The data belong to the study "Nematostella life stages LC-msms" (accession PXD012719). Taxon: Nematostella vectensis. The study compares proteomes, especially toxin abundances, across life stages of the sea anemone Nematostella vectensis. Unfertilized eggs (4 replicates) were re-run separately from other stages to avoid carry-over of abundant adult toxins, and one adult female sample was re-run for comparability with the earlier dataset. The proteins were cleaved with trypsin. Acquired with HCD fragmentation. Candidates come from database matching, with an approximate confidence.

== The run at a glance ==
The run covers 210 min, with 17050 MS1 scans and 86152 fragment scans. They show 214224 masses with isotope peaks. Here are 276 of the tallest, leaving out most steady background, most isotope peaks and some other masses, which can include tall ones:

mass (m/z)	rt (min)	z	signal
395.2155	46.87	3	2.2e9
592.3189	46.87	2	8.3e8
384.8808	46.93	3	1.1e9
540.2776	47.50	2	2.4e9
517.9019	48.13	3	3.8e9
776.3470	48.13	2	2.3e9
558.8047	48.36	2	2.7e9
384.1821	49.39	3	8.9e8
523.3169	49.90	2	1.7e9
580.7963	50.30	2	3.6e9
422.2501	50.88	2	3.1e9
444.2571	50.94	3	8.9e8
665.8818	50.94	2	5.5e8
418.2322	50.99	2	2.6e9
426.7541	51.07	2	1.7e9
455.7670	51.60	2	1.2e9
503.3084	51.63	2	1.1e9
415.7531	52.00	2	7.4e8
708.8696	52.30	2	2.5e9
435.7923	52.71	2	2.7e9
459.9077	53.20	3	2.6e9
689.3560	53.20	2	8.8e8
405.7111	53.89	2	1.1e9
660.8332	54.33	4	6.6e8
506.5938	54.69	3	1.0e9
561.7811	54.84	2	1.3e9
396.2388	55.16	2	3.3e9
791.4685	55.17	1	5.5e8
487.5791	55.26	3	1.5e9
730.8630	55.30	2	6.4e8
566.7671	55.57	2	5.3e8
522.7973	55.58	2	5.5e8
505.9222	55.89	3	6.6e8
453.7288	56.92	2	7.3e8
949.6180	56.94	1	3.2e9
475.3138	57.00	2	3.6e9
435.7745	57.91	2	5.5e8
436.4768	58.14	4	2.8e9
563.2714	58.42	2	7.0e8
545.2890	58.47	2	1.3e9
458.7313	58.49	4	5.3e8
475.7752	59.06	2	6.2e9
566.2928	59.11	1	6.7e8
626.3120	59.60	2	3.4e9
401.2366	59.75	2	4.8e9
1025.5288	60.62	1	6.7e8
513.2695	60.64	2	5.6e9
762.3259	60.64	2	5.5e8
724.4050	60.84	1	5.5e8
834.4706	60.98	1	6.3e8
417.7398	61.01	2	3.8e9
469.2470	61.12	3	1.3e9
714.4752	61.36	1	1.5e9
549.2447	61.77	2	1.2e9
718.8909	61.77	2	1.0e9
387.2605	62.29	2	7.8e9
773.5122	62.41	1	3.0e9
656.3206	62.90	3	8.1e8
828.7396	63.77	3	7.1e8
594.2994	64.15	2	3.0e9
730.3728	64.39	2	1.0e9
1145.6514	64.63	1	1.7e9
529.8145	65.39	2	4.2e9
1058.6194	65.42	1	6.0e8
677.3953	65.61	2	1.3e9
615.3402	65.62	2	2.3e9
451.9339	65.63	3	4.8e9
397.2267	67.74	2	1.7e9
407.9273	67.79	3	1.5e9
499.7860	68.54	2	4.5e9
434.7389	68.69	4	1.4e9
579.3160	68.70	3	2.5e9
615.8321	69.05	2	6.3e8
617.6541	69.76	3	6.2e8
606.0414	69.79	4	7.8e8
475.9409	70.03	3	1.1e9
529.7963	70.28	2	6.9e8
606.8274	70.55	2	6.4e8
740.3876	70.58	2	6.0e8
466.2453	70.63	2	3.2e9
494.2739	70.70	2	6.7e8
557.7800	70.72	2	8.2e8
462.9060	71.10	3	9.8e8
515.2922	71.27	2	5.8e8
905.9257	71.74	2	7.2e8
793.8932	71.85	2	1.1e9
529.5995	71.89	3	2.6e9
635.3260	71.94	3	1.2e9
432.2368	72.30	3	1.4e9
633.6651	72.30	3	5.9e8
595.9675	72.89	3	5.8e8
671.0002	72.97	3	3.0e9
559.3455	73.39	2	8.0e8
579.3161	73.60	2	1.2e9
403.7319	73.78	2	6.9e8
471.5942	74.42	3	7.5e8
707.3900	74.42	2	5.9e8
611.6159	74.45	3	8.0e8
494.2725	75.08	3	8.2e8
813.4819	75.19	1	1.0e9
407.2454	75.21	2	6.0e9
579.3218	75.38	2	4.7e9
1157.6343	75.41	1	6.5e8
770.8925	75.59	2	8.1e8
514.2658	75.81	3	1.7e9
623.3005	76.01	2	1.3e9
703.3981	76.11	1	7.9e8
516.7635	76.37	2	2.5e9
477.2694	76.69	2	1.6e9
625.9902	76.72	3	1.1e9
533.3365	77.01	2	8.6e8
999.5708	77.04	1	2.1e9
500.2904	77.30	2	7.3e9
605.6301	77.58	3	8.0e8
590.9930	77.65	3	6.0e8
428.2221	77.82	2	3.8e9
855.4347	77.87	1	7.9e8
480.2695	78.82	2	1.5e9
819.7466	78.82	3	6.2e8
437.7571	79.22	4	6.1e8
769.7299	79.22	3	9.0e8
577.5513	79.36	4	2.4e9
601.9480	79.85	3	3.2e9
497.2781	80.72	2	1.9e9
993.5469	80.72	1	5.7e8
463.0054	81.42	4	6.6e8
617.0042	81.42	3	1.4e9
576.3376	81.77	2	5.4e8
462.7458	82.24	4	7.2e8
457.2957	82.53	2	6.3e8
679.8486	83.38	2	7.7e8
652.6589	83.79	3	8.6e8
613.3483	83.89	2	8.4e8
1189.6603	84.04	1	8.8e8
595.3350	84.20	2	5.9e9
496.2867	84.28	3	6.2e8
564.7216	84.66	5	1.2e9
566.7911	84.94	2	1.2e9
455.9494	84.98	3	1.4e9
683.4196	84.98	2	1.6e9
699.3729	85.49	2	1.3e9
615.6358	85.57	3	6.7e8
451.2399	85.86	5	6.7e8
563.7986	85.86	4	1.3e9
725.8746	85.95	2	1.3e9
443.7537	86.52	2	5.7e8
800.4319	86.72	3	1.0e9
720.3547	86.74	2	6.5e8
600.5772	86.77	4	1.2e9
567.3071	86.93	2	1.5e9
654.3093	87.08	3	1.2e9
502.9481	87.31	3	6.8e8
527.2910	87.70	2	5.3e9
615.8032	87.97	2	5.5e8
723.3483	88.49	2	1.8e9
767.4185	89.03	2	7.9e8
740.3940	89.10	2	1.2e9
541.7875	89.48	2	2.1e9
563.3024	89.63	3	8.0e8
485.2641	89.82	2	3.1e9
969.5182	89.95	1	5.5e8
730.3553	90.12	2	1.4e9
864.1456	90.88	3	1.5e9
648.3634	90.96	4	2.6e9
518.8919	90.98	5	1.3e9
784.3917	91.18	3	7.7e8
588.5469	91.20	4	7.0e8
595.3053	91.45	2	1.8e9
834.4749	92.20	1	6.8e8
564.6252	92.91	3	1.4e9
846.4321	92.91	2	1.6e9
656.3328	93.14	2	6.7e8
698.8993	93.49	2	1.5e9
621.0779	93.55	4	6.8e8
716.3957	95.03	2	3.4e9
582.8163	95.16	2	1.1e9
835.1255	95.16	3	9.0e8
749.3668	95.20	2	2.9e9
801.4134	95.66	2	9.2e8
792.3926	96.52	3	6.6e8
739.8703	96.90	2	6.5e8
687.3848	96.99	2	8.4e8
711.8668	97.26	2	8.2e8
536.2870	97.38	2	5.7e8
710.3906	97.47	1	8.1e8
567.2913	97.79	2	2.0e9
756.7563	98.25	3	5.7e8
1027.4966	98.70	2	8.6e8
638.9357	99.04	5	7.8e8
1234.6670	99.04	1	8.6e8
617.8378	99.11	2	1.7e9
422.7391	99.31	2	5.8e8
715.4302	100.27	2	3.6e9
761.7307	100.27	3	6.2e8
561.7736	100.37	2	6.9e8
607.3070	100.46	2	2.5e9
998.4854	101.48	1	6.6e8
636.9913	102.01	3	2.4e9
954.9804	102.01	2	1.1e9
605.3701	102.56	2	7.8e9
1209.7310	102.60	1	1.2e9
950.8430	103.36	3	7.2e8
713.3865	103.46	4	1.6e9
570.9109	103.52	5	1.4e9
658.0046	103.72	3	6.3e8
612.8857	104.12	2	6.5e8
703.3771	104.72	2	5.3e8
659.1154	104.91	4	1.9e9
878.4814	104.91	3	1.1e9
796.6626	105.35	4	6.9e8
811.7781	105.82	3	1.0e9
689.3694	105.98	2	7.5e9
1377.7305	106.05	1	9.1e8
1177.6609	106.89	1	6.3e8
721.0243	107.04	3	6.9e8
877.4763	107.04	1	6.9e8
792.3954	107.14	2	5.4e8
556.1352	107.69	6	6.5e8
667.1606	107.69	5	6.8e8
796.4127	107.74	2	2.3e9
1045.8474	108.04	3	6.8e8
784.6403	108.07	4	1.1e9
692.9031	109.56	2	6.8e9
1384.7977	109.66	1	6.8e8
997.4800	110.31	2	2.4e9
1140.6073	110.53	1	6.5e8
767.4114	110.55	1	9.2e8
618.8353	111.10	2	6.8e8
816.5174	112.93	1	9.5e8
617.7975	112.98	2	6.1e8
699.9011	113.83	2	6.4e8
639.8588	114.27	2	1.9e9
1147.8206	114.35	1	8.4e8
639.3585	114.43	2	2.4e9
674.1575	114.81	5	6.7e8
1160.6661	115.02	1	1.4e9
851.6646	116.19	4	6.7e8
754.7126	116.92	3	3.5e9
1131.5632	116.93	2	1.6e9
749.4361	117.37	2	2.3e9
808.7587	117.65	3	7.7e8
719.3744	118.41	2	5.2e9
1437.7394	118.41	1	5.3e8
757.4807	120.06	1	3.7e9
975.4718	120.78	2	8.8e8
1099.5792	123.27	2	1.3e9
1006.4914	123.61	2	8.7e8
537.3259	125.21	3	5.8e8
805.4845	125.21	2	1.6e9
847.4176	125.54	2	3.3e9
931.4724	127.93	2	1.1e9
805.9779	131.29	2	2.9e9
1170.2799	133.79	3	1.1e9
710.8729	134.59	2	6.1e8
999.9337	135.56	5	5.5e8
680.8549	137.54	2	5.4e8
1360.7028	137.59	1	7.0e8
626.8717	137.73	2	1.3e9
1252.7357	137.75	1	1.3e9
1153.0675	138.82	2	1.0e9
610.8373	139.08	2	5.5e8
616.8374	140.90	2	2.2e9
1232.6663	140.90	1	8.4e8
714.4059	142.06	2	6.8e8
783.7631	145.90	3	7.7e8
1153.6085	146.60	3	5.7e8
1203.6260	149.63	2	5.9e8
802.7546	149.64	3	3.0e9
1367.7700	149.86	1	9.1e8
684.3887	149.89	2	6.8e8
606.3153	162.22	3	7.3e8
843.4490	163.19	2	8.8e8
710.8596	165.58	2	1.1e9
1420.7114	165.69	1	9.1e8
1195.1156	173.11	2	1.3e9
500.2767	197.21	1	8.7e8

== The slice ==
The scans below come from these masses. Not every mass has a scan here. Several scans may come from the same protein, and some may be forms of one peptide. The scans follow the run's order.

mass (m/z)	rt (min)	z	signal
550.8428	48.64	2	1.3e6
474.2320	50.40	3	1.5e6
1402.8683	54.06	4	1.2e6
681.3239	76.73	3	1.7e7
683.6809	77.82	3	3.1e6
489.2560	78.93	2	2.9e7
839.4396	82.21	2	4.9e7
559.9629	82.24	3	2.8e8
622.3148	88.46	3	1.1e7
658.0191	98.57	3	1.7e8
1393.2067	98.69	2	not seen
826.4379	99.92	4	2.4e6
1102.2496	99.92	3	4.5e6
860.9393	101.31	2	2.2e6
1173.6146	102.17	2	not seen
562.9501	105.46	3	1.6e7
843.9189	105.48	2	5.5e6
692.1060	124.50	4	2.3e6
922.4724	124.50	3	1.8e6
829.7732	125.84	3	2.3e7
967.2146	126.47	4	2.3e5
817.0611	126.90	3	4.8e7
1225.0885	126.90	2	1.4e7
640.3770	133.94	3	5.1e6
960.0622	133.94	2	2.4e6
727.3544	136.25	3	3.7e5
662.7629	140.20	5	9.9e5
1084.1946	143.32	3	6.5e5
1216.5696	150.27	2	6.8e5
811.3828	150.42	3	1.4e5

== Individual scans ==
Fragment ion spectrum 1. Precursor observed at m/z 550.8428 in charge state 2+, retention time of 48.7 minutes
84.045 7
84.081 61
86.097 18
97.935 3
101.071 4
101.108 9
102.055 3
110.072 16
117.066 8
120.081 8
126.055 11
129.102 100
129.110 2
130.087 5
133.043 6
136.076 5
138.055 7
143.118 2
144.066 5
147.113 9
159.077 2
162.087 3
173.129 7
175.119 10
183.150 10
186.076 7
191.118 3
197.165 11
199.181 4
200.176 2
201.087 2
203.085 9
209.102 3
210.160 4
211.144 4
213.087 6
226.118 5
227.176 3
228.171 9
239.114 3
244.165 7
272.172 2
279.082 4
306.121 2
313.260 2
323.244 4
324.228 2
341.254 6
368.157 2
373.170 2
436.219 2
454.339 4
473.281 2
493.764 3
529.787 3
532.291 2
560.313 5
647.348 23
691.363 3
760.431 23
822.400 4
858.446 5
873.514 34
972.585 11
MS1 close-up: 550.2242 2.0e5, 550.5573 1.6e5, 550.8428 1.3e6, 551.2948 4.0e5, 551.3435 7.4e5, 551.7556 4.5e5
Rank 1: KVIISSVAQR (confidence 99%)
Source protein: Eukaryotic translation initiation factor 3 subunit M (v1g192238, A7SPX9)
Assignments: imm. Q-NH3 at 84.045, imm. K-NH3 at 84.081, imm. L/I at 86.097, imm. Q at 101.071, a(1) at 101.108, y(1) at 175.119, a(2) at 200.176, b(2)-H2O at 210.160, b(2)-NH3 at 211.144, b(2) at 228.171, a(3) at 313.260, b(3)-H2O at 323.244, b(3)-NH3 at 324.228, b(3) at 341.254, b(4) at 454.339, y(4) at 473.281, y(5) at 560.313, y(6) at 647.348, y(7) at 760.431, y(8) at 873.514, y(9) at 972.585

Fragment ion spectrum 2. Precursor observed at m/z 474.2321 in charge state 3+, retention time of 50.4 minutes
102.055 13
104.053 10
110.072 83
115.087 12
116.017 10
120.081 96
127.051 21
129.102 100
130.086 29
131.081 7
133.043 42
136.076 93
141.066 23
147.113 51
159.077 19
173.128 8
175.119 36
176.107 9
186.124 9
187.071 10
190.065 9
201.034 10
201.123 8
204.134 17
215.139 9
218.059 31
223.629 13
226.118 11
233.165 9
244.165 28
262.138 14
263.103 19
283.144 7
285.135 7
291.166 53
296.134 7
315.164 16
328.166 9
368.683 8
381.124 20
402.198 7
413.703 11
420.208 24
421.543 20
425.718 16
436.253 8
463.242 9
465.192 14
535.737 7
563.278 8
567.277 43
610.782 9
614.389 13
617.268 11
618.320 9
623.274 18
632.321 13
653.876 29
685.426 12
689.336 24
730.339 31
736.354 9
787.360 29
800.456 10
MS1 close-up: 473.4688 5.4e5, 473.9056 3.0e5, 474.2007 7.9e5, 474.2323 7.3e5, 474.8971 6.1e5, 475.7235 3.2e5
Rank 1: GTHFIELC[Carbamidomethyl]C[Carbamidomethyl]KR (confidence 99%)
Source protein: methylcrotonoyl-CoA carboxylase (NEMVEDRAFT_v1g204823, A7S0B5)
Assignments: imm. E at 102.055, imm. H at 110.072, imm. F at 120.081, a(2) at 131.081, imm. C(cam) at 133.043, b(2)-H2O at 141.066, b(2) at 159.077, y(1) at 175.119, b(3) at 296.134, y(5)²⁺ at 368.683, y(9)³⁺ at 421.543, y(3) at 463.242, y(8)²⁺ at 563.278, y(4) at 623.274, y(5) at 736.354

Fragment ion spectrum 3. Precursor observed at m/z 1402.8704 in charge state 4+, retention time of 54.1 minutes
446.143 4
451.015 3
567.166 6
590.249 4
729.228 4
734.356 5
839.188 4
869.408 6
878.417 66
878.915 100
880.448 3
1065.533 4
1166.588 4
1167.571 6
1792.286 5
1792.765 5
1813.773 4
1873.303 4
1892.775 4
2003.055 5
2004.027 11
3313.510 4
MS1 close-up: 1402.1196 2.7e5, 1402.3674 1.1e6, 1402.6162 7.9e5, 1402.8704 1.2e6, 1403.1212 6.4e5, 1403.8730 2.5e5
Rank 1: unknown

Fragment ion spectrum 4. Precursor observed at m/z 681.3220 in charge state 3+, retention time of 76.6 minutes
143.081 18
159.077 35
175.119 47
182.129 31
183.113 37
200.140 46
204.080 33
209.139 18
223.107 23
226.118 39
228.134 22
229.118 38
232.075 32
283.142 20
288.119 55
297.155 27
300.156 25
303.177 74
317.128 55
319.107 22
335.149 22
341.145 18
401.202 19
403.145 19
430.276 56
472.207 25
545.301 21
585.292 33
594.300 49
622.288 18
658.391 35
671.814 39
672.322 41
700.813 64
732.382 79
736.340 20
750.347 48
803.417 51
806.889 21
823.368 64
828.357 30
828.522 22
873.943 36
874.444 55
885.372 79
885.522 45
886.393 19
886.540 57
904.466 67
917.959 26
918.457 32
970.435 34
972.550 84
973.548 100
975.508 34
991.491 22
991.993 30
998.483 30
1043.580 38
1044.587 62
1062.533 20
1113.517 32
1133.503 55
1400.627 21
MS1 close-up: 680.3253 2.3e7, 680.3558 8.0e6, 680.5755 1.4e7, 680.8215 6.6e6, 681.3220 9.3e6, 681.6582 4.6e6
Rank 1: AATGEIVSAEDLGGADLHC[Carbamidomethyl]R (confidence 99%)
Source protein: methylcrotonoyl-CoA carboxylase (NEMVEDRAFT_v1g204823, A7S0B5)
Assignments: b(2) at 143.081, y(1) at 175.119, b(3)-H2O at 226.118, b(4)-H2O at 283.142, y(2) at 335.149, y(3) at 472.207, y(4) at 585.292, y(13)²⁺ at 700.813, y(14)²⁺ at 750.347, y(15)²⁺ at 806.889, y(9) at 998.483, y(10) at 1113.517, y(13) at 1400.627

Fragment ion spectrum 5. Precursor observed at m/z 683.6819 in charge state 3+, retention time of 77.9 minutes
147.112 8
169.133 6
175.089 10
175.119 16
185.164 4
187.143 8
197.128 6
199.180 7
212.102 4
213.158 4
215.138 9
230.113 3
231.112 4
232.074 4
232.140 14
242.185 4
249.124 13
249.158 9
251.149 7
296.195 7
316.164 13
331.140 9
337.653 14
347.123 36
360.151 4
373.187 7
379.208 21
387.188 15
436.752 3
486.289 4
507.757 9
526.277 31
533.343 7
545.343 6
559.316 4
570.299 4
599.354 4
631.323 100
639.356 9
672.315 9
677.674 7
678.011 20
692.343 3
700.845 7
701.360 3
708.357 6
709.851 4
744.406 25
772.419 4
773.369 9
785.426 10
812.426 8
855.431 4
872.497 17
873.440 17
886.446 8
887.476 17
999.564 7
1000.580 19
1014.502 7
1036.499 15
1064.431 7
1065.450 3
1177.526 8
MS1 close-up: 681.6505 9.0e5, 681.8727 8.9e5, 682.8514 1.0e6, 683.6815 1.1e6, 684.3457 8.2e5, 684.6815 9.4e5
Rank 1: EFTQKDEDAIKIPVMER (confidence 90%)
Source protein: methylcrotonoyl-CoA carboxylase (NEMVEDRAFT_v1g204823, A7S0B5)
Assignments: y(1) at 175.119, a(2) at 249.124, y(5)²⁺ at 316.164, b(3)-H2O at 360.151, y(7)²⁺ at 436.752, y(5) at 631.323, precursor-H2O³⁺ at 677.674, precursor-NH3³⁺ at 678.011, b(12)-H2O²⁺ at 700.845, y(12)²⁺ at 708.357, b(12)²⁺ at 709.851, y(6) at 744.406, y(13)²⁺ at 772.419, y(7) at 872.497, b(15)²⁺ at 873.440, b(10) at 1177.526
Probably co-isolated: HLNHGDVLQYGEQALEAR/3 at m/z 684.01, with b(2) at 251.149, y(5) at 559.316, b(7) at 773.369, b(8) at 886.446, b(9) at 1014.502, y(9) at 1036.499

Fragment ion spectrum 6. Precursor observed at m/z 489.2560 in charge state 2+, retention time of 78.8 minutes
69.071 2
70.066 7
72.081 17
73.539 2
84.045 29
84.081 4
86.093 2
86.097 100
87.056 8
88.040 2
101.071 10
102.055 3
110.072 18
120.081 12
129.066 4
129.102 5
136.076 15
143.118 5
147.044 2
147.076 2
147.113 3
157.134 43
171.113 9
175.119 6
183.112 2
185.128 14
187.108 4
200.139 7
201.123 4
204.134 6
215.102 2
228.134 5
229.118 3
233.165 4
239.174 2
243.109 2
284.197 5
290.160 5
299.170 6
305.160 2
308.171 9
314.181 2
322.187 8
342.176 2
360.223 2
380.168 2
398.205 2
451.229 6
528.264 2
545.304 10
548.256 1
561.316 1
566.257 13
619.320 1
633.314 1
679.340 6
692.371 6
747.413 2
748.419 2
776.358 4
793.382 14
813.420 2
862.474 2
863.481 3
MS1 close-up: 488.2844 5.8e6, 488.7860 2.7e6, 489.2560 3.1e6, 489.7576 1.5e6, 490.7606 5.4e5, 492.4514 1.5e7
Rank 1: ALNIDEFR (confidence 99%)
Source protein: EF-hand domain-containing protein (NEMVEDRAFT_v1g131227, A7STK5)
Assignments: imm. E-H2O at 84.045, imm. L/I at 86.097, imm. N at 87.056, imm. D at 88.040, imm. E at 102.055, imm. F at 120.081, a(2) at 157.134, y(1) at 175.119, b(2) at 185.128, int(LN-CO) at 200.139, int(ID-CO) at 201.123, int(LN) at 228.134, int(ID) at 229.118, b(3) at 299.170, y(2)-NH3 at 305.160, y(2) at 322.187, y(3) at 451.229, y(4) at 566.257, y(5) at 679.340, y(6)-NH3 at 776.358, y(6) at 793.382

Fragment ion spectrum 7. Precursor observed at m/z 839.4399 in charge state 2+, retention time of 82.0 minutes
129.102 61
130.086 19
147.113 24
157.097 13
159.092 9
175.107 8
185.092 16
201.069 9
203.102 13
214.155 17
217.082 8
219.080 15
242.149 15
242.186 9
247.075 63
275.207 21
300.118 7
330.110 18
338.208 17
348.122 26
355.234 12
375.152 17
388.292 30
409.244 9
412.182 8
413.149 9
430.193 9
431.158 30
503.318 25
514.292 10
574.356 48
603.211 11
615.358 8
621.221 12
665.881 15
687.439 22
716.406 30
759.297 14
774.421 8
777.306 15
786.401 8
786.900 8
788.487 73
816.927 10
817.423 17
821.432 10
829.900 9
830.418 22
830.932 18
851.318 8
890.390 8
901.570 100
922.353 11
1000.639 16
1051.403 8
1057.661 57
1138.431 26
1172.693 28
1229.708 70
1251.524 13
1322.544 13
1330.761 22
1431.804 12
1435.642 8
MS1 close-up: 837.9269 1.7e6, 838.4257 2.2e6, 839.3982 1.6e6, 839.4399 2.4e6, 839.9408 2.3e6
Rank 1: MDTTGDGVITIADLKK (confidence 99%)
Source protein: EF-hand domain-containing protein (NEMVEDRAFT_v1g131227, A7STK5)
Assignments: y(1)-H2O at 129.102, y(1)-NH3 at 130.086, y(1) at 147.113, int(GV) at 157.097, int(TT-CO) at 175.107, int(TT-H2O) at 185.092, int(TT) at 203.102, int(DT) at 217.082, a(2) at 219.080, int(LK) at 242.186, b(2) at 247.075, y(2) at 275.207, b(3)-H2O at 330.110, b(3) at 348.122, int(DTTG) at 375.152, y(3) at 388.292, b(4)-H2O at 431.158, y(4) at 503.318, y(5) at 574.356, b(6)-H2O at 603.211, y(12)²⁺ at 615.358, b(6) at 621.221, y(13)²⁺ at 665.881, y(6) at 687.439, y(14)²⁺ at 716.406, b(8)-H2O at 759.297, b(8) at 777.306, y(7) at 788.487, precursor-NH3²⁺ at 830.932, b(9) at 890.390, y(8) at 901.570, y(9) at 1000.639, y(10) at 1057.661, y(11) at 1172.693, y(12) at 1229.708, y(13) at 1330.761, y(14) at 1431.804

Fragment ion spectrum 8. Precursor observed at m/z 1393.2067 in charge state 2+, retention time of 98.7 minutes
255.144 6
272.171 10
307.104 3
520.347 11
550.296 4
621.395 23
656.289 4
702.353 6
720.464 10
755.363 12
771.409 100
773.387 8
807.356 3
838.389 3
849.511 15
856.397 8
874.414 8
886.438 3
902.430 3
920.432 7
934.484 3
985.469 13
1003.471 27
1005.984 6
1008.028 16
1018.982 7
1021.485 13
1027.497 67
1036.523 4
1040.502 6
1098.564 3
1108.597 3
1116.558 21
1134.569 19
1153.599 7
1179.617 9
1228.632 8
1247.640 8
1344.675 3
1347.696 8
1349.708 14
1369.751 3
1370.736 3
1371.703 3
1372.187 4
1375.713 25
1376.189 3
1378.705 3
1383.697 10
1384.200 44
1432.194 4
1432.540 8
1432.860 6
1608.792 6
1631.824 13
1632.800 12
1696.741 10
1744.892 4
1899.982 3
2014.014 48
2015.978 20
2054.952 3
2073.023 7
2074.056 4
Rank 1: AQEIAQENRLPC[Carbamidomethyl]IYLVDSGGANLPR via the M+1 peak (confidence 90%)
Source protein: methylcrotonoyl-CoA carboxylase (NEMVEDRAFT_v1g204823, A7S0B5)
Assignments: y(2)-NH3 at 255.144, y(2) at 272.171, y(8) at 771.409, y(9) at 886.438, y(18)²⁺ at 1008.028, b(9) at 1040.502, b(21)-H2O²⁺ at 1134.569, b(10) at 1153.599, y(22)²⁺ at 1228.632, precursor-H2O²⁺ at 1383.697, precursor-NH3²⁺ at 1384.200, y(15) at 1631.824, y(16) at 1744.892, b(17) at 2014.014

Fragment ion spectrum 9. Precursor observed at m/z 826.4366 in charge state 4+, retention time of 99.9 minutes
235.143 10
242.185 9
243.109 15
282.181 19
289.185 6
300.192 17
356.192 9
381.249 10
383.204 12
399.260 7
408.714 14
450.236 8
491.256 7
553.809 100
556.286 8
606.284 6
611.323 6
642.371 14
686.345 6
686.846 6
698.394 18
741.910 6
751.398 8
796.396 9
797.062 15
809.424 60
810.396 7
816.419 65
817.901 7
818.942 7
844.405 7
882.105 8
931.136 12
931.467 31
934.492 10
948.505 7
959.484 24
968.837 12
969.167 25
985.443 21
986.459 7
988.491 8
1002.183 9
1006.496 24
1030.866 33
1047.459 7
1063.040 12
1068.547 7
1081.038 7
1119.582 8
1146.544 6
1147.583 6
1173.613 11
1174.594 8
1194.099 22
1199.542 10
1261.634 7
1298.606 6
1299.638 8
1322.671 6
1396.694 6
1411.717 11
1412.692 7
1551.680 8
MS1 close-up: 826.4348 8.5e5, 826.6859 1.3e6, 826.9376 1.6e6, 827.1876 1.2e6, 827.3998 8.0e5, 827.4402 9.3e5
Rank 1: VLSVLFSGLPEKDPMRHEVYC[Carbamidomethyl]TQLTIAAK (confidence 90%)
Source protein: Eukaryotic translation initiation factor 3 subunit M (v1g192238, A7SPX9)
Assignments: b(3)-H2O at 282.181, y(3) at 289.185, b(3) at 300.192, b(4)-H2O at 381.249, b(4) at 399.260, b(14)²⁺ at 741.910, y(20)³⁺ at 796.396, y(23)³⁺ at 882.105, y(24)³⁺ at 931.136, y(24)³⁺ M+1 at 931.467, y(16)²⁺ at 959.484, y(25)³⁺ at 968.837, y(25)³⁺ M+1 at 969.167, y(27)³⁺ at 1030.866, y(28)³⁺ at 1068.547, y(18)²⁺ at 1081.038, y(20)²⁺ at 1194.099, y(23)²⁺ at 1322.671, y(12) at 1396.694

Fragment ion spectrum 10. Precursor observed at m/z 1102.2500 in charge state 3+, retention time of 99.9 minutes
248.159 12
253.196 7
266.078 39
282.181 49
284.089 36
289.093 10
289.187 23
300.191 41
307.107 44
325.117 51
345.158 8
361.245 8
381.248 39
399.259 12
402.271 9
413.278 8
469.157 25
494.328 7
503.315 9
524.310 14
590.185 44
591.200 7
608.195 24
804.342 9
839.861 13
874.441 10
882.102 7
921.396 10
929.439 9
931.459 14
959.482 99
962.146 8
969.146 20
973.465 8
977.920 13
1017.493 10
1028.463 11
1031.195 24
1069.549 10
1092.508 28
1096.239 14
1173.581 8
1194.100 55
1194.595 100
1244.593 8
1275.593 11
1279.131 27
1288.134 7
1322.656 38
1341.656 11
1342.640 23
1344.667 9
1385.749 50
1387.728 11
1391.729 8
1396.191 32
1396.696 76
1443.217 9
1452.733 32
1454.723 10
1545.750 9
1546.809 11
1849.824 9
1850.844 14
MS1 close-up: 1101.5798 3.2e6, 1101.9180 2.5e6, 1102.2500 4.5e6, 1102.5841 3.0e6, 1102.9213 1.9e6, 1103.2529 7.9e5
Rank 1: VLSVLFSGLPEKDPMRHEVYC[Carbamidomethyl]TQLTIAAK via the M+2 peak (confidence 90%)
Source protein: Eukaryotic translation initiation factor 3 subunit M (v1g192238, A7SPX9)
Assignments: b(3)-H2O at 282.181, y(3) at 289.187, b(3) at 300.191, b(4)-H2O at 381.248, b(4) at 399.259, y(4) at 402.271, b(5)-H2O at 494.328, y(5) at 503.315, y(16)²⁺ at 959.482, y(20)²⁺ at 1194.100, y(20)²⁺ M+1 at 1194.595, y(22)²⁺ at 1279.131, y(23)²⁺ at 1322.656, b(13) at 1385.749, y(24)²⁺ at 1396.191, y(12) at 1396.696, y(25)²⁺ at 1452.733

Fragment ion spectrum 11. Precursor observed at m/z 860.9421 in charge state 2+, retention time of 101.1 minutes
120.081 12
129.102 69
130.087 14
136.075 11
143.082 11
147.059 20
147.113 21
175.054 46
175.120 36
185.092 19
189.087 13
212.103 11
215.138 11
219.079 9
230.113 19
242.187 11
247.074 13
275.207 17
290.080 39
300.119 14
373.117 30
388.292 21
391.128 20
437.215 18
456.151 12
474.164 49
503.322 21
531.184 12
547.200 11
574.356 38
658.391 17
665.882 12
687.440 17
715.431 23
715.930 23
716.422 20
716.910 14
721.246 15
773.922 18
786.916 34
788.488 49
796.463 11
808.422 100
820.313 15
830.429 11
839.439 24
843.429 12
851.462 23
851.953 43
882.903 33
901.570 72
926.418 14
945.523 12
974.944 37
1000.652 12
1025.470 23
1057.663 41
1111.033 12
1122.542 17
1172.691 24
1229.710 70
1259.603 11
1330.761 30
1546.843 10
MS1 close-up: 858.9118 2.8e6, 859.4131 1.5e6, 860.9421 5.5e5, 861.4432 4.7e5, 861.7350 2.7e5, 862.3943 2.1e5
Against scan 7, the neutral mass is about 43.00 Da heavier. Recurring here: scan 7's y(6), y(7), y(8), y(10), y(11), y(12), y(13) and y(13)²⁺. Moved by the same mass: that scan's b(2) to 290.080, b(3) to 391.128, b(8) to 820.313.
Rank 1: [Carbamyl]-MDTTGDGVITIADLKK (confidence 90%)
Source protein: EF-hand domain-containing protein (NEMVEDRAFT_v1g131227, A7STK5)
Assignments: y(1)-H2O at 129.102, y(1)-NH3 at 130.087, a(1) at 147.059, y(1) at 147.113, b(1) at 175.054, int(IT) at 215.138, int(LK) at 242.187, y(2) at 275.207, b(2) at 290.080, b(3)-H2O at 373.117, y(3) at 388.292, b(3) at 391.128, b(4)-H2O at 474.164, y(4) at 503.322, b(5)-H2O at 531.184, y(5) at 574.356, y(13)²⁺ at 665.882, y(6) at 687.440, b(7) at 721.246, y(15)²⁺ at 773.922, y(7) at 788.488, b(8) at 820.313, y(8) at 901.570, y(10) at 1057.663, y(11) at 1172.691, y(12) at 1229.710, y(13) at 1330.761, y(15) at 1546.843

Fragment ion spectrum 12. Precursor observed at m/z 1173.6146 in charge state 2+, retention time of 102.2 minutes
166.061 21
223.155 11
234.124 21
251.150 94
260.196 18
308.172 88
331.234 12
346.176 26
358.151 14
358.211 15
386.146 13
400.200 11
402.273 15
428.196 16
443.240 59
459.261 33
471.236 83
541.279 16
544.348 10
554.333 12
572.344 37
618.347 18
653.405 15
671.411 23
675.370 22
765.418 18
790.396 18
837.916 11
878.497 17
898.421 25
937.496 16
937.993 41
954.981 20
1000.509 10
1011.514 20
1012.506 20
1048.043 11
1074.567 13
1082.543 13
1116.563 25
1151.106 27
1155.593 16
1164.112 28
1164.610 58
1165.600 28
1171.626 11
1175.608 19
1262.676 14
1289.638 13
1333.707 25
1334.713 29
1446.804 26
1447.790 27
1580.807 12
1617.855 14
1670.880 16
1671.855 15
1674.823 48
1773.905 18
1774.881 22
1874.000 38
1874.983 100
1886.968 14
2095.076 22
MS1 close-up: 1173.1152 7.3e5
Rank 1: IHGYPC[Carbamidomethyl]GIIANNGVLFSEAALK via the M+2 peak (confidence 98%)
Source protein: methylcrotonoyl-CoA carboxylase (NEMVEDRAFT_v1g204823, A7S0B5)
Assignments: a(2) at 223.155, b(2) at 251.150, y(2) at 260.196, b(3) at 308.172, y(3) at 331.234, int(HGY) at 358.151, y(4) at 402.273, int(PC[Carbamidomethyl]GI) at 428.196, a(4) at 443.240, b(4) at 471.236, int(PC[Carbamidomethyl]GII) at 541.279, y(6) at 618.347, y(7) at 765.418, b(15)²⁺ at 790.396, y(8) at 878.497, b(8) at 898.421, y(18)²⁺ at 937.496, y(18)²⁺ M+1 at 937.993, b(9) at 1011.514, b(10) at 1082.543, precursor-NH3²⁺ at 1164.112, precursor-NH3²⁺ M+1 at 1164.610, y(12) at 1262.676, y(13) at 1333.707, y(13) M+1 at 1334.713, y(14) at 1446.804, y(18) at 1874.000

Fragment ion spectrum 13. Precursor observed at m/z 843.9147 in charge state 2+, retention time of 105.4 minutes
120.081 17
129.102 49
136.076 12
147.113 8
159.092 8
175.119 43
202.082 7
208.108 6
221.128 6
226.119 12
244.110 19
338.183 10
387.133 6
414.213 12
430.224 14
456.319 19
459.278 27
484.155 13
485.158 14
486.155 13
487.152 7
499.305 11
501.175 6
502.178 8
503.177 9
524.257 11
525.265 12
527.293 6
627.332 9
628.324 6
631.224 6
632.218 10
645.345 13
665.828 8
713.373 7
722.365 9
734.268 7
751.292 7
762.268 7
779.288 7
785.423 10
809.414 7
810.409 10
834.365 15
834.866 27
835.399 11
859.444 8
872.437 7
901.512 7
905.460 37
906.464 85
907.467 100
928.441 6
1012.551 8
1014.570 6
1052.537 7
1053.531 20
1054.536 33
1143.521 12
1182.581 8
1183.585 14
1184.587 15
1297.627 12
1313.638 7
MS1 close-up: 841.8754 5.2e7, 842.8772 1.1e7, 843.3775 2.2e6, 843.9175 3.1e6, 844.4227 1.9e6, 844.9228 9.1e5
Rank 1: GWLGLWDVDADQRR (confidence 90%)
Source protein: Eukaryotic translation initiation factor 3 subunit M (v1g192238, A7SPX9)
Assignments: imm. W at 159.092, y(1) at 175.119, b(2) at 244.110, b(4) at 414.213, y(7)²⁺ at 430.224, y(3) at 459.278, a(5) at 499.305, b(5) at 527.293, y(5)-H2O at 627.332, y(5)-NH3 at 628.324, y(5) at 645.345, y(11)²⁺ at 665.828, b(6) at 713.373, y(12)²⁺ at 722.365, b(7)-H2O at 810.409, precursor-NH3²⁺ at 835.399, y(7) at 859.444, y(9)-NH3 at 1143.521, y(11)-NH3 at 1313.638

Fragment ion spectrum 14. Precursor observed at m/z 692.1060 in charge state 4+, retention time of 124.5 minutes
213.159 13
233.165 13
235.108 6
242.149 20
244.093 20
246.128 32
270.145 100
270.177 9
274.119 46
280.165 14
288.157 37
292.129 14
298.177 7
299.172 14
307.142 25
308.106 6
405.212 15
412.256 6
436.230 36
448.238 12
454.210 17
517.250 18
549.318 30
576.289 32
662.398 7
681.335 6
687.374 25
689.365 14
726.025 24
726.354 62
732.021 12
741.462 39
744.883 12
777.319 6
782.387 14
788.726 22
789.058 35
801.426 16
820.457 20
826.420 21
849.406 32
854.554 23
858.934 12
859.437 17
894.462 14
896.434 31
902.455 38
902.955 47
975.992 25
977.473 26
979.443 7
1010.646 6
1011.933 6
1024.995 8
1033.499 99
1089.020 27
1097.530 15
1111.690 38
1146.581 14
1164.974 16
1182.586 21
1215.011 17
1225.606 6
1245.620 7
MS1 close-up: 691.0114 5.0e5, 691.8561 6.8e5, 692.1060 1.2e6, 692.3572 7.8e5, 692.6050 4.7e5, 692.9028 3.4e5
Rank 1: TSVLGLQDFSDIDKVIHNTVQFC[Carbamidomethyl]K via the M+1 peak (confidence 99%)
Source protein: ADP-ribosylglycohydrolase (NEMVEDRAFT_v1g243600, A7S8N1)
Assignments: int(VL) at 213.159, int(FS) at 235.108, int(LQ) at 242.149, int(QD) at 244.093, b(3)-H2O at 270.145, b(3) at 288.157, int(GLQ) at 299.172, y(2) at 307.142, int(FC[Carbamidomethyl]) at 308.106, int(LGLQ) at 412.256, y(3) at 454.210, y(8)²⁺ at 517.250, y(5) at 681.335, y(11)²⁺ at 687.374, y(18)³⁺ at 732.021, y(12)²⁺ at 744.883, y(6) at 782.387, y(20)³⁺ at 788.726, y(20)³⁺ M+1 at 789.058, y(13)²⁺ at 801.426, y(21)³⁺ at 826.420, y(14)²⁺ at 858.934, y(22)³⁺ at 859.437, y(7) at 896.434, y(15)²⁺ at 902.455, y(15)²⁺ M+1 at 902.955, y(16)²⁺ at 975.992, y(17)-NH3²⁺ at 1024.995, y(8) at 1033.499, y(18)-NH3²⁺ at 1089.020, y(18)²⁺ at 1097.530, y(9) at 1146.581, y(20)²⁺ at 1182.586, y(10) at 1245.620

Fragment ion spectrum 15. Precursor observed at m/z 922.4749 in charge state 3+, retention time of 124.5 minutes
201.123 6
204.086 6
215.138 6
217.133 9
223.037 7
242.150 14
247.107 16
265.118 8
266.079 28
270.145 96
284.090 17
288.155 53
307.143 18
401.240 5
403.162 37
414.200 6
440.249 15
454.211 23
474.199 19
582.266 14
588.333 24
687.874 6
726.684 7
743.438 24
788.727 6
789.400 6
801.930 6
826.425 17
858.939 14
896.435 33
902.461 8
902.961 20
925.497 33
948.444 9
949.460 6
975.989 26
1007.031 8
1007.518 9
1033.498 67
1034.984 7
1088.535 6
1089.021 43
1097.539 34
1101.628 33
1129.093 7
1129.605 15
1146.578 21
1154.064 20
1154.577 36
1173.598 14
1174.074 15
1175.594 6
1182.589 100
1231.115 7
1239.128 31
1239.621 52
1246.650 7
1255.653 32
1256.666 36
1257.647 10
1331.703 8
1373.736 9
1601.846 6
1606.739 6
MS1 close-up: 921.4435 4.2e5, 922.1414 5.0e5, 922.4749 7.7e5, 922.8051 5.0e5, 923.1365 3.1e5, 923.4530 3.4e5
Rank 1: TSVLGLQDFSDIDKVIHNTVQFC[Carbamidomethyl]K via the M+1 peak (confidence 99%)
Source protein: ADP-ribosylglycohydrolase (NEMVEDRAFT_v1g243600, A7S8N1)
Assignments: int(TV) at 201.123, int(LQ) at 242.150, b(3)-H2O at 270.145, b(3) at 288.155, y(2) at 307.143, b(4) at 401.240, int(GLQD) at 414.200, b(5)-H2O at 440.249, y(3) at 454.211, y(4) at 582.266, y(21)³⁺ at 826.425, y(14)²⁺ at 858.939, y(7) at 896.435, y(15)²⁺ at 902.461, y(15)²⁺ M+1 at 902.961, y(16)²⁺ at 975.989, y(8) at 1033.498, y(18)-H2O²⁺ at 1088.535, y(18)-NH3²⁺ at 1089.021, y(18)²⁺ at 1097.539, y(9) at 1146.578, y(19)²⁺ at 1154.064, y(20)-H2O²⁺ at 1173.598, y(20)-NH3²⁺ at 1174.074, y(20)²⁺ at 1182.589, y(21)²⁺ at 1239.128, y(21)²⁺ M+1 at 1239.621, y(11) at 1373.736, y(13) at 1601.846

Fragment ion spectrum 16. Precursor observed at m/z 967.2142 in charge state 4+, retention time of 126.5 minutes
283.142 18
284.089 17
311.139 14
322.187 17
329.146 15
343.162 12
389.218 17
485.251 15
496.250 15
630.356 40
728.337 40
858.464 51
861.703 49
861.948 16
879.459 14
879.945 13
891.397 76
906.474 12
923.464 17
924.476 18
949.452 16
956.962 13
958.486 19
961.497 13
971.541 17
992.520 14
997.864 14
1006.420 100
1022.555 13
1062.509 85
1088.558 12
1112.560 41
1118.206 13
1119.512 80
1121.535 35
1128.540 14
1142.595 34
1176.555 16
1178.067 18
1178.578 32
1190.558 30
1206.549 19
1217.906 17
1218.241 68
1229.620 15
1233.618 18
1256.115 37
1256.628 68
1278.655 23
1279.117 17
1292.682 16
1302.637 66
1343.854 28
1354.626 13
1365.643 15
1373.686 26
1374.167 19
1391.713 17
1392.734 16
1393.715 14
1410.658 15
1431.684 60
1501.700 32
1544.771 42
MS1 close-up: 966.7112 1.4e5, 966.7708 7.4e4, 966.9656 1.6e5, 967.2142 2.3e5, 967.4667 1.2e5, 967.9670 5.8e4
Rank 1: NVNSVGYKPDYAGFEVPDRFVVGYALDYNEYFR via the M+2 peak (confidence 90%)
Source protein: Hypoxanthine phosphoribosyltransferase (NEMVEDRAFT_v1g131270, A7STM7)
Assignments: b(3)-NH3 at 311.139, y(2) at 322.187, int(YKP) at 389.218, y(3) at 485.251, b(5)-H2O at 496.250, y(5) at 728.337, y(6) at 891.397, y(7) at 1006.420, y(17)²⁺ at 1062.509, y(8) at 1119.512, b(20)²⁺ at 1128.540, y(19)²⁺ at 1176.555, b(21)²⁺ at 1178.067, b(21)²⁺ M+1 at 1178.578, y(9) at 1190.558, b(23)²⁺ at 1256.115, b(13) at 1365.643, y(25)²⁺ at 1501.700

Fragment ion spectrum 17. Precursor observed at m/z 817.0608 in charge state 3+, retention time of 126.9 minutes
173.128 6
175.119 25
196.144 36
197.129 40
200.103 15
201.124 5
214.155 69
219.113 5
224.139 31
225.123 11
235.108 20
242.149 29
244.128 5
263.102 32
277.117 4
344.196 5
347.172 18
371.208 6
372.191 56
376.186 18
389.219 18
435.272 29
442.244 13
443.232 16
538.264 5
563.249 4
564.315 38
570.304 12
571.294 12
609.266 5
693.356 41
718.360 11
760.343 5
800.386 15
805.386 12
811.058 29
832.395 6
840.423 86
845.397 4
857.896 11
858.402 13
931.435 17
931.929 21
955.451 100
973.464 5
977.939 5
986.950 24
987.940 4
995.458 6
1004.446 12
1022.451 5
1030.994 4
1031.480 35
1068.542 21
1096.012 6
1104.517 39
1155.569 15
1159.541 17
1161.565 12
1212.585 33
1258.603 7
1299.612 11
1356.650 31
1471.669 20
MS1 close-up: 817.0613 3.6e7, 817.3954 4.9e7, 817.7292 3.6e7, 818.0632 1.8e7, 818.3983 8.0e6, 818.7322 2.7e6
Rank 1: QLFAQFDKDGSGSLDFEEFLR (confidence 99%)
Source protein: EF-hand domain-containing protein (NEMVEDRAFT_v1g131227, A7STK5)
Assignments: int(SL-CO) at 173.128, y(1) at 175.119, int(AQ) at 200.103, int(SL) at 201.124, a(2) at 214.155, int(FA) at 219.113, b(2)-H2O at 224.139, b(2)-NH3 at 225.123, int(FD-CO) at 235.108, b(2) at 242.149, int(DK) at 244.128, int(FD) at 263.102, int(FE) at 277.117, int(FAQ) at 347.172, b(3)-H2O at 371.208, b(3)-NH3 at 372.191, int(LDF) at 376.186, b(3) at 389.219, y(3) at 435.272, b(4)-H2O at 442.244, b(4)-NH3 at 443.232, b(9)-H2O²⁺ at 538.264, y(4) at 564.315, b(5)-H2O at 570.304, b(5)-NH3 at 571.294, y(5) at 693.356, b(6)-NH3 at 718.360, y(14)²⁺ at 800.386, b(15)²⁺ at 805.386, precursor-H2O³⁺ at 811.058, b(7)-H2O at 832.395, y(6) at 840.423, y(15)²⁺ at 857.896, y(15)²⁺ M+1 at 858.402, y(16)²⁺ at 931.435, y(16)²⁺ M+1 at 931.929, y(7) at 955.451, y(17)-NH3²⁺ at 986.950, y(17)²⁺ at 995.458, y(18)²⁺ at 1030.994, y(8) at 1068.542, y(19)-NH3²⁺ at 1096.012, y(19)²⁺ at 1104.517, y(9) at 1155.569, y(10) at 1212.585, y(11) at 1299.612, y(12) at 1356.650, y(13) at 1471.669

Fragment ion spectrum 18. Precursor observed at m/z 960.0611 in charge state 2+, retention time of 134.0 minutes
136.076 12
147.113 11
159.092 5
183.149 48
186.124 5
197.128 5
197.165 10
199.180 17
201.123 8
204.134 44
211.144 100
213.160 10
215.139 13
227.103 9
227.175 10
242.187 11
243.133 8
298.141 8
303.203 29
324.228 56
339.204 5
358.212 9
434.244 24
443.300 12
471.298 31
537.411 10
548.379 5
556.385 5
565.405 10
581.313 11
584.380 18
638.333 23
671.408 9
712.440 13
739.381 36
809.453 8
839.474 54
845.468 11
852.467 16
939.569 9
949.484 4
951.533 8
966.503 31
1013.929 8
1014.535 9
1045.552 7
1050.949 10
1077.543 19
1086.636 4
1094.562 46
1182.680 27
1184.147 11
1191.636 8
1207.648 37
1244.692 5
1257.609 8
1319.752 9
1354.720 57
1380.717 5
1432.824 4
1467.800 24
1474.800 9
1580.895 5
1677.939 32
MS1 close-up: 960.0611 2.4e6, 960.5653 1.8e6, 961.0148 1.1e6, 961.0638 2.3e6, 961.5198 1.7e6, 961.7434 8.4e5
Rank 1: KIPLIFLQNITGFMVGK (confidence 99%)
Source protein: methylcrotonoyl-CoA carboxylase (NEMVEDRAFT_v1g204823, A7S0B5)
Assignments: y(1) at 147.113, int(IP-CO) at 183.149, y(2)-H2O at 186.124, int(IT-H2O) at 197.128, int(LI-CO) at 199.180, y(2) at 204.134, int(IP) at 211.144, int(IT) at 215.139, int(LI) at 227.175, b(2) at 242.187, y(3) at 303.203, int(IPL) at 324.228, y(4) at 434.244, int(PLIF) at 471.298, a(5) at 537.411, b(5)-NH3 at 548.379, b(5) at 565.405, y(5) at 581.313, int(PLIFL) at 584.380, y(6) at 638.333, int(PLIFLQ) at 712.440, y(7) at 739.381, y(15)²⁺ at 839.474, y(8) at 852.467, y(9)-NH3 at 949.484, y(9) at 966.503, y(10)-NH3 at 1077.543, y(10) at 1094.562, y(11) at 1207.648, y(12) at 1354.720, y(13) at 1467.800, y(14) at 1580.895, y(15) at 1677.939

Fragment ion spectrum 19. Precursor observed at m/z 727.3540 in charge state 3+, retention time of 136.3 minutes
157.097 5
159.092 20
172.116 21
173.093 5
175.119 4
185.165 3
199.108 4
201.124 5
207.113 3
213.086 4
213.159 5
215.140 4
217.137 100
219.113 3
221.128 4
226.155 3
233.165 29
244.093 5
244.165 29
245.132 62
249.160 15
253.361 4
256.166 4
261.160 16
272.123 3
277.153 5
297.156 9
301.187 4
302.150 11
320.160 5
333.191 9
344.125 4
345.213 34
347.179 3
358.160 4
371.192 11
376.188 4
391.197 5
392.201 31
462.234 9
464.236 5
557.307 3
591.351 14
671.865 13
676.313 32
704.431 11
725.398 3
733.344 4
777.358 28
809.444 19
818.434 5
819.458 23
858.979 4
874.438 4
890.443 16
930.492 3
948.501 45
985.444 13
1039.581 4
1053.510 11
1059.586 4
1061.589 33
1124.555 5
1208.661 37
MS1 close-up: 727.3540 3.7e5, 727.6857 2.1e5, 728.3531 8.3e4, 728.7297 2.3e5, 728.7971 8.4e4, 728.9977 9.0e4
Rank 1: unknown

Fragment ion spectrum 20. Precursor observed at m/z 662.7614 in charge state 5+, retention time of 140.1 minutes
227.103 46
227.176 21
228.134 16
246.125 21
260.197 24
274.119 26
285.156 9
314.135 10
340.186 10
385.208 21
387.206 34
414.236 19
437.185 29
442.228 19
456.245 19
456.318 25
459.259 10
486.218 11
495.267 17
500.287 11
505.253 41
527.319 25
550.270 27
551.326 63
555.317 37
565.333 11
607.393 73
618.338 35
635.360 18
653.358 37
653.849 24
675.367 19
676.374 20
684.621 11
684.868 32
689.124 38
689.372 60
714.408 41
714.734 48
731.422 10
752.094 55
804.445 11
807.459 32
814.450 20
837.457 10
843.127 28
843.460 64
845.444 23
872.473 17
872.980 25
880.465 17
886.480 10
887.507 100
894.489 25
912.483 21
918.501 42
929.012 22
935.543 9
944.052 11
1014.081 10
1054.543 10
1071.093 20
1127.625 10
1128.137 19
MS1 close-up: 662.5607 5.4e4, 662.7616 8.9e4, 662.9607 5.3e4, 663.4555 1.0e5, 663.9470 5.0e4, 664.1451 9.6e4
Rank 1: LGVDGLPESWLNGLLHKEWLDKEIAAYLK via the M+2 peak (confidence 98%)
Source protein: ADP-ribosylglycohydrolase (NEMVEDRAFT_v1g243600, A7S8N1)
Assignments: y(2) at 260.197, int(LNG) at 285.156, int(PES) at 314.135, int(LPE) at 340.186, b(4) at 385.208, a(5) at 414.236, b(5) at 442.228, a(6) at 527.319, b(6) at 555.317, y(5) at 565.333, y(11)²⁺ at 675.367, y(17)³⁺ at 676.374, y(18)³⁺ at 714.408, y(19)³⁺ at 752.094, y(7) at 807.459, y(21)³⁺ at 843.127, y(21)³⁺ M+1 at 843.460, y(14)²⁺ at 872.473, y(14)²⁺ M+1 at 872.980, y(23)³⁺ at 918.501, y(15)²⁺ at 929.012, y(8) at 935.543, y(17)²⁺ at 1014.081, b(28)³⁺ at 1054.543, y(18)²⁺ at 1071.093, y(19)²⁺ at 1127.625

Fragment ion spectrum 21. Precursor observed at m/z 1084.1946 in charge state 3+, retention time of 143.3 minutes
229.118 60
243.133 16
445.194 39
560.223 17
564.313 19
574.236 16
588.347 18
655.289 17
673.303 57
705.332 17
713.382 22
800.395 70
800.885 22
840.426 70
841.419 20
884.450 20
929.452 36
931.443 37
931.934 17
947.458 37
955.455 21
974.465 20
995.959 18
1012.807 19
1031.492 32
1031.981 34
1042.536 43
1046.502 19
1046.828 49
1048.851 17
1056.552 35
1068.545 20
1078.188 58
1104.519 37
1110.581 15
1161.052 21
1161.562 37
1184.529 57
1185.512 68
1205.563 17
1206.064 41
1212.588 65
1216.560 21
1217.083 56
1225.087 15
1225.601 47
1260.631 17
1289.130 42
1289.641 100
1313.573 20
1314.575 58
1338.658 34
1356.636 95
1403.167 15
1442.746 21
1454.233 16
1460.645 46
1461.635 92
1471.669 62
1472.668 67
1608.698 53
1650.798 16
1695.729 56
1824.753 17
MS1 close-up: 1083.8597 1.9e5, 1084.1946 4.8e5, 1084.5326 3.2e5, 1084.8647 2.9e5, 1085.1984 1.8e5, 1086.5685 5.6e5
Rank 1: LTDDEVKQLFAQFDKDGSGSLDFEEFLR via the M+1 peak (confidence 99%)
Source protein: EF-hand domain-containing protein (NEMVEDRAFT_v1g131227, A7STK5)
Assignments: int(EV) at 229.118, b(4) at 445.194, y(4) at 564.313, b(5) at 574.236, b(6)-H2O at 655.289, b(6) at 673.303, y(14)²⁺ at 800.395, y(6) at 840.426, b(8) at 929.452, y(16)²⁺ at 931.443, b(16)²⁺ at 947.458, y(7) at 955.455, b(9) at 1042.536, y(8) at 1068.545, precursor-NH3³⁺ at 1078.188, y(19)²⁺ at 1104.519, y(20)²⁺ at 1161.052, y(20)²⁺ M+1 at 1161.562, b(22)²⁺ at 1205.563, b(22)²⁺ M+1 at 1206.064, y(10) at 1212.588, y(21)-NH3²⁺ at 1216.560, y(21)²⁺ at 1225.087, b(11) at 1260.631, y(22)²⁺ at 1289.130, y(22)²⁺ M+1 at 1289.641, y(23)²⁺ at 1338.658, y(12) at 1356.636, y(24)²⁺ at 1403.167, y(13) at 1471.669, b(26)-H2O²⁺ at 1472.668, b(14) at 1650.798

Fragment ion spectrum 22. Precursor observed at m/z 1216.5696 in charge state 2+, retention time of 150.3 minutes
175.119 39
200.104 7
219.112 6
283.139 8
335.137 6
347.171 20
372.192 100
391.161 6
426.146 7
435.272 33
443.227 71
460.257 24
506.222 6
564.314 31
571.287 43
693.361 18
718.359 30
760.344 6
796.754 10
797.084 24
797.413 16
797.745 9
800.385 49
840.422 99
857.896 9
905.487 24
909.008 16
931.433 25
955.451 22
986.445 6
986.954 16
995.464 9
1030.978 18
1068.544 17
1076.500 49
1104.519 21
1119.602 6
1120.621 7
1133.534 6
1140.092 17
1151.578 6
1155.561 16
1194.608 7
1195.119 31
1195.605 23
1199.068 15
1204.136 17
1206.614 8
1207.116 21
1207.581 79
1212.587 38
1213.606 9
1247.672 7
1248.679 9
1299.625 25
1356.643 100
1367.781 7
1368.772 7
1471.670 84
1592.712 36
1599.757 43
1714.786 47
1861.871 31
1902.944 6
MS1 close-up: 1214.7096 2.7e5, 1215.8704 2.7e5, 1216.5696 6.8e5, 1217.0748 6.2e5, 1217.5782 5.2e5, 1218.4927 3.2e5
Compared with scan 17, the neutral mass is about 17.04 Da lighter. Recurring here: that scan's y(12), y(13), y(14)²⁺, y(15)²⁺, y(16)²⁺, y(17)²⁺, y(18)²⁺ and y(19)²⁺. Moved by the same mass: scan 17's b(3) to 372.192.
Rank 1: [Gln->pyro-Glu]-QLFAQFDKDGSGSLDFEEFLR (confidence 99%)
Source protein: EF-hand domain-containing protein (NEMVEDRAFT_v1g131227, A7STK5)
Assignments: y(1) at 175.119, int(AQ) at 200.104, int(FA) at 219.112, int(FAQ) at 347.171, b(3) at 372.192, int(QFD) at 391.161, y(3) at 435.272, b(4) at 443.227, int(LFAQ) at 460.257, int(FDKD) at 506.222, y(4) at 564.314, b(5) at 571.287, y(5) at 693.361, b(6) at 718.359, y(14)²⁺ at 800.385, y(6) at 840.422, y(15)²⁺ at 857.896, y(16)²⁺ at 931.433, y(7) at 955.451, y(17)-H2O²⁺ at 986.445, y(17)-NH3²⁺ at 986.954, y(17)²⁺ at 995.464, y(18)²⁺ at 1030.978, y(8) at 1068.544, b(9) at 1076.500, y(19)²⁺ at 1104.519, b(10) at 1133.534, y(9) at 1155.561, precursor-H2O²⁺ at 1207.581, y(10) at 1212.587, y(11) at 1299.625, y(12) at 1356.643, y(13) at 1471.670, b(15) at 1592.712, y(14) at 1599.757, y(15) at 1714.786, y(16) at 1861.871

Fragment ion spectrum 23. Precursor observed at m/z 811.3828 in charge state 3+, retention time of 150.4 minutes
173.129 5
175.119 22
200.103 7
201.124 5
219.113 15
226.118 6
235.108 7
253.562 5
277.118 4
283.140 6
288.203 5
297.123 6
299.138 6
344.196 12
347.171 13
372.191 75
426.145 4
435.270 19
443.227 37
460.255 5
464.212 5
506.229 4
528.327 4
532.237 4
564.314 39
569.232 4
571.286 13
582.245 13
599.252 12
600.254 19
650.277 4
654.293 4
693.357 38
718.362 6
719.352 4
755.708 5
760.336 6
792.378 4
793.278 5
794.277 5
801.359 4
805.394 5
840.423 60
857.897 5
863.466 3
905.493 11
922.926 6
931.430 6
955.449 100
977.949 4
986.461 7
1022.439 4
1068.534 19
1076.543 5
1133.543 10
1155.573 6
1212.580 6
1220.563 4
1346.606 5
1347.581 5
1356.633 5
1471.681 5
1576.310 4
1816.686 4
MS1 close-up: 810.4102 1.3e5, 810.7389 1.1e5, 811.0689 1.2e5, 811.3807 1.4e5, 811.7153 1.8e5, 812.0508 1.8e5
The same neutral mass as scan 22, in a different charge state and at about the same time. Shared peaks include that scan's y(7), y(8), y(9), y(10), y(12), y(13), y(15)²⁺ and y(16)²⁺.
Rank 1: [Gln->pyro-Glu]-QLFAQFDKDGSGSLDFEEFLR (confidence 99%)
Source protein: EF-hand domain-containing protein (NEMVEDRAFT_v1g131227, A7STK5)
Assignments: int(SL-CO) at 173.129, y(1) at 175.119, int(AQ) at 200.103, int(SL) at 201.124, int(FA) at 219.113, int(FE) at 277.118, y(2) at 288.203, a(3) at 344.196, int(FAQ) at 347.171, b(3) at 372.191, y(3) at 435.270, b(4) at 443.227, int(LFAQ) at 460.255, y(4) at 564.314, b(5) at 571.286, y(5) at 693.357, b(6) at 718.362, y(6) at 840.423, y(15)²⁺ at 857.897, y(16)-NH3²⁺ at 922.926, y(16)²⁺ at 931.430, y(7) at 955.449, y(17)-H2O²⁺ at 986.461, y(8) at 1068.534, y(9) at 1155.573, y(10) at 1212.580, b(11) at 1220.563, b(13)-H2O at 1346.606, b(13)-NH3 at 1347.581, y(12) at 1356.633, y(13) at 1471.681

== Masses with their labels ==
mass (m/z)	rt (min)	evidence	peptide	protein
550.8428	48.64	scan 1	KVIISSVAQR	v1g192238
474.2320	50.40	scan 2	GTHFIELC[Carbamidomethyl]C[Carbamidomethyl]KR	methylcrotonoyl-CoA carboxylase (A7S0B5)
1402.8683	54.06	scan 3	unassigned	-
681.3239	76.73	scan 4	AATGEIVSAEDLGGADLHC[Carbamidomethyl]R	methylcrotonoyl-CoA carboxylase (A7S0B5)
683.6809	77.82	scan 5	EFTQKDEDAIKIPVMER	methylcrotonoyl-CoA carboxylase (A7S0B5)
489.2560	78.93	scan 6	ALNIDEFR	EF-hand domain-containing protein (A7STK5)
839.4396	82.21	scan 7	MDTTGDGVITIADLKK	EF-hand domain-containing protein (A7STK5)
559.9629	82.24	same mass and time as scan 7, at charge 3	MDTTGDGVITIADLKK	EF-hand domain-containing protein (A7STK5)
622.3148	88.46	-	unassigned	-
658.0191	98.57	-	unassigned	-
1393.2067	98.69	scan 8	AQEIAQENRLPC[Carbamidomethyl]IYLVDSGGANLPR via the M+1 peak	methylcrotonoyl-CoA carboxylase (A7S0B5)
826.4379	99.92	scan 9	VLSVLFSGLPEKDPMRHEVYC[Carbamidomethyl]TQLTIAAK	v1g192238
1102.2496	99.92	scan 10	VLSVLFSGLPEKDPMRHEVYC[Carbamidomethyl]TQLTIAAK via the M+2 peak	v1g192238
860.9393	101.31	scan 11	[Carbamyl]-MDTTGDGVITIADLKK	EF-hand domain-containing protein (A7STK5)
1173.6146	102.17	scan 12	IHGYPC[Carbamidomethyl]GIIANNGVLFSEAALK via the M+2 peak	methylcrotonoyl-CoA carboxylase (A7S0B5)
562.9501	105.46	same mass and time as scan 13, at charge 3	GWLGLWDVDADQRR	v1g192238
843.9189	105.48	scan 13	GWLGLWDVDADQRR	v1g192238
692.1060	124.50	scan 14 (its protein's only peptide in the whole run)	TSVLGLQDFSDIDKVIHNTVQFC[Carbamidomethyl]K via the M+1 peak	ADP-ribosylglycohydrolase (A7S8N1) (rests on one peptide)
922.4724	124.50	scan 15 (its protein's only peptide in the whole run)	TSVLGLQDFSDIDKVIHNTVQFC[Carbamidomethyl]K via the M+1 peak	ADP-ribosylglycohydrolase (A7S8N1) (rests on one peptide)
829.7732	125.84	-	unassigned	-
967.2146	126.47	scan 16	NVNSVGYKPDYAGFEVPDRFVVGYALDYNEYFR via the M+2 peak	Hypoxanthine phosphoribosyltransferase (A7STM7)
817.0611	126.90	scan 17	QLFAQFDKDGSGSLDFEEFLR	EF-hand domain-containing protein (A7STK5)
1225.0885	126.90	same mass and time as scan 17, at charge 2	QLFAQFDKDGSGSLDFEEFLR	EF-hand domain-containing protein (A7STK5)
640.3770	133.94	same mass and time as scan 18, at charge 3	KIPLIFLQNITGFMVGK	methylcrotonoyl-CoA carboxylase (A7S0B5)
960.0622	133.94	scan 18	KIPLIFLQNITGFMVGK	methylcrotonoyl-CoA carboxylase (A7S0B5)
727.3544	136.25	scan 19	unassigned	-
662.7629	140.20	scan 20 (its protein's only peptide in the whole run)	LGVDGLPESWLNGLLHKEWLDKEIAAYLK via the M+2 peak	ADP-ribosylglycohydrolase (A7S8N1) (rests on one peptide)
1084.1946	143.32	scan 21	LTDDEVKQLFAQFDKDGSGSLDFEEFLR via the M+1 peak	EF-hand domain-containing protein (A7STK5)
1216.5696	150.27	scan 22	[Gln->pyro-Glu]-QLFAQFDKDGSGSLDFEEFLR	EF-hand domain-containing protein (A7STK5)
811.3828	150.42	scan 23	[Gln->pyro-Glu]-QLFAQFDKDGSGSLDFEEFLR	EF-hand domain-containing protein (A7STK5)

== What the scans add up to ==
- Scans 1, 9, 10 and 13: 3 peptides of Eukaryotic translation initiation factor 3 subunit M (v1g192238, A7SPX9). These scans cover residues 107-135, 151-164 and 333-342 of its 379 residues.
- Scans 2, 4, 5, 8, 12 and 18: 6 peptides of methylcrotonoyl-CoA carboxylase (NEMVEDRAFT_v1g204823, A7S0B5). These scans cover residues 108-132, 201-220, 314-363 and 448-464 of its 515 residues.
- Scans 6, 7, 11, 17, 21, 22 and 23: 4 peptides of EF-hand domain-containing protein (NEMVEDRAFT_v1g131227, A7STK5). These scans cover residues 59-66, 76-103 and 124-139 of its 192 residues.
- Scans 14, 15 and 20: 2 peptides of ADP-ribosylglycohydrolase (NEMVEDRAFT_v1g243600, A7S8N1). These scans cover residues 3-26 and 149-177 of its 185 residues.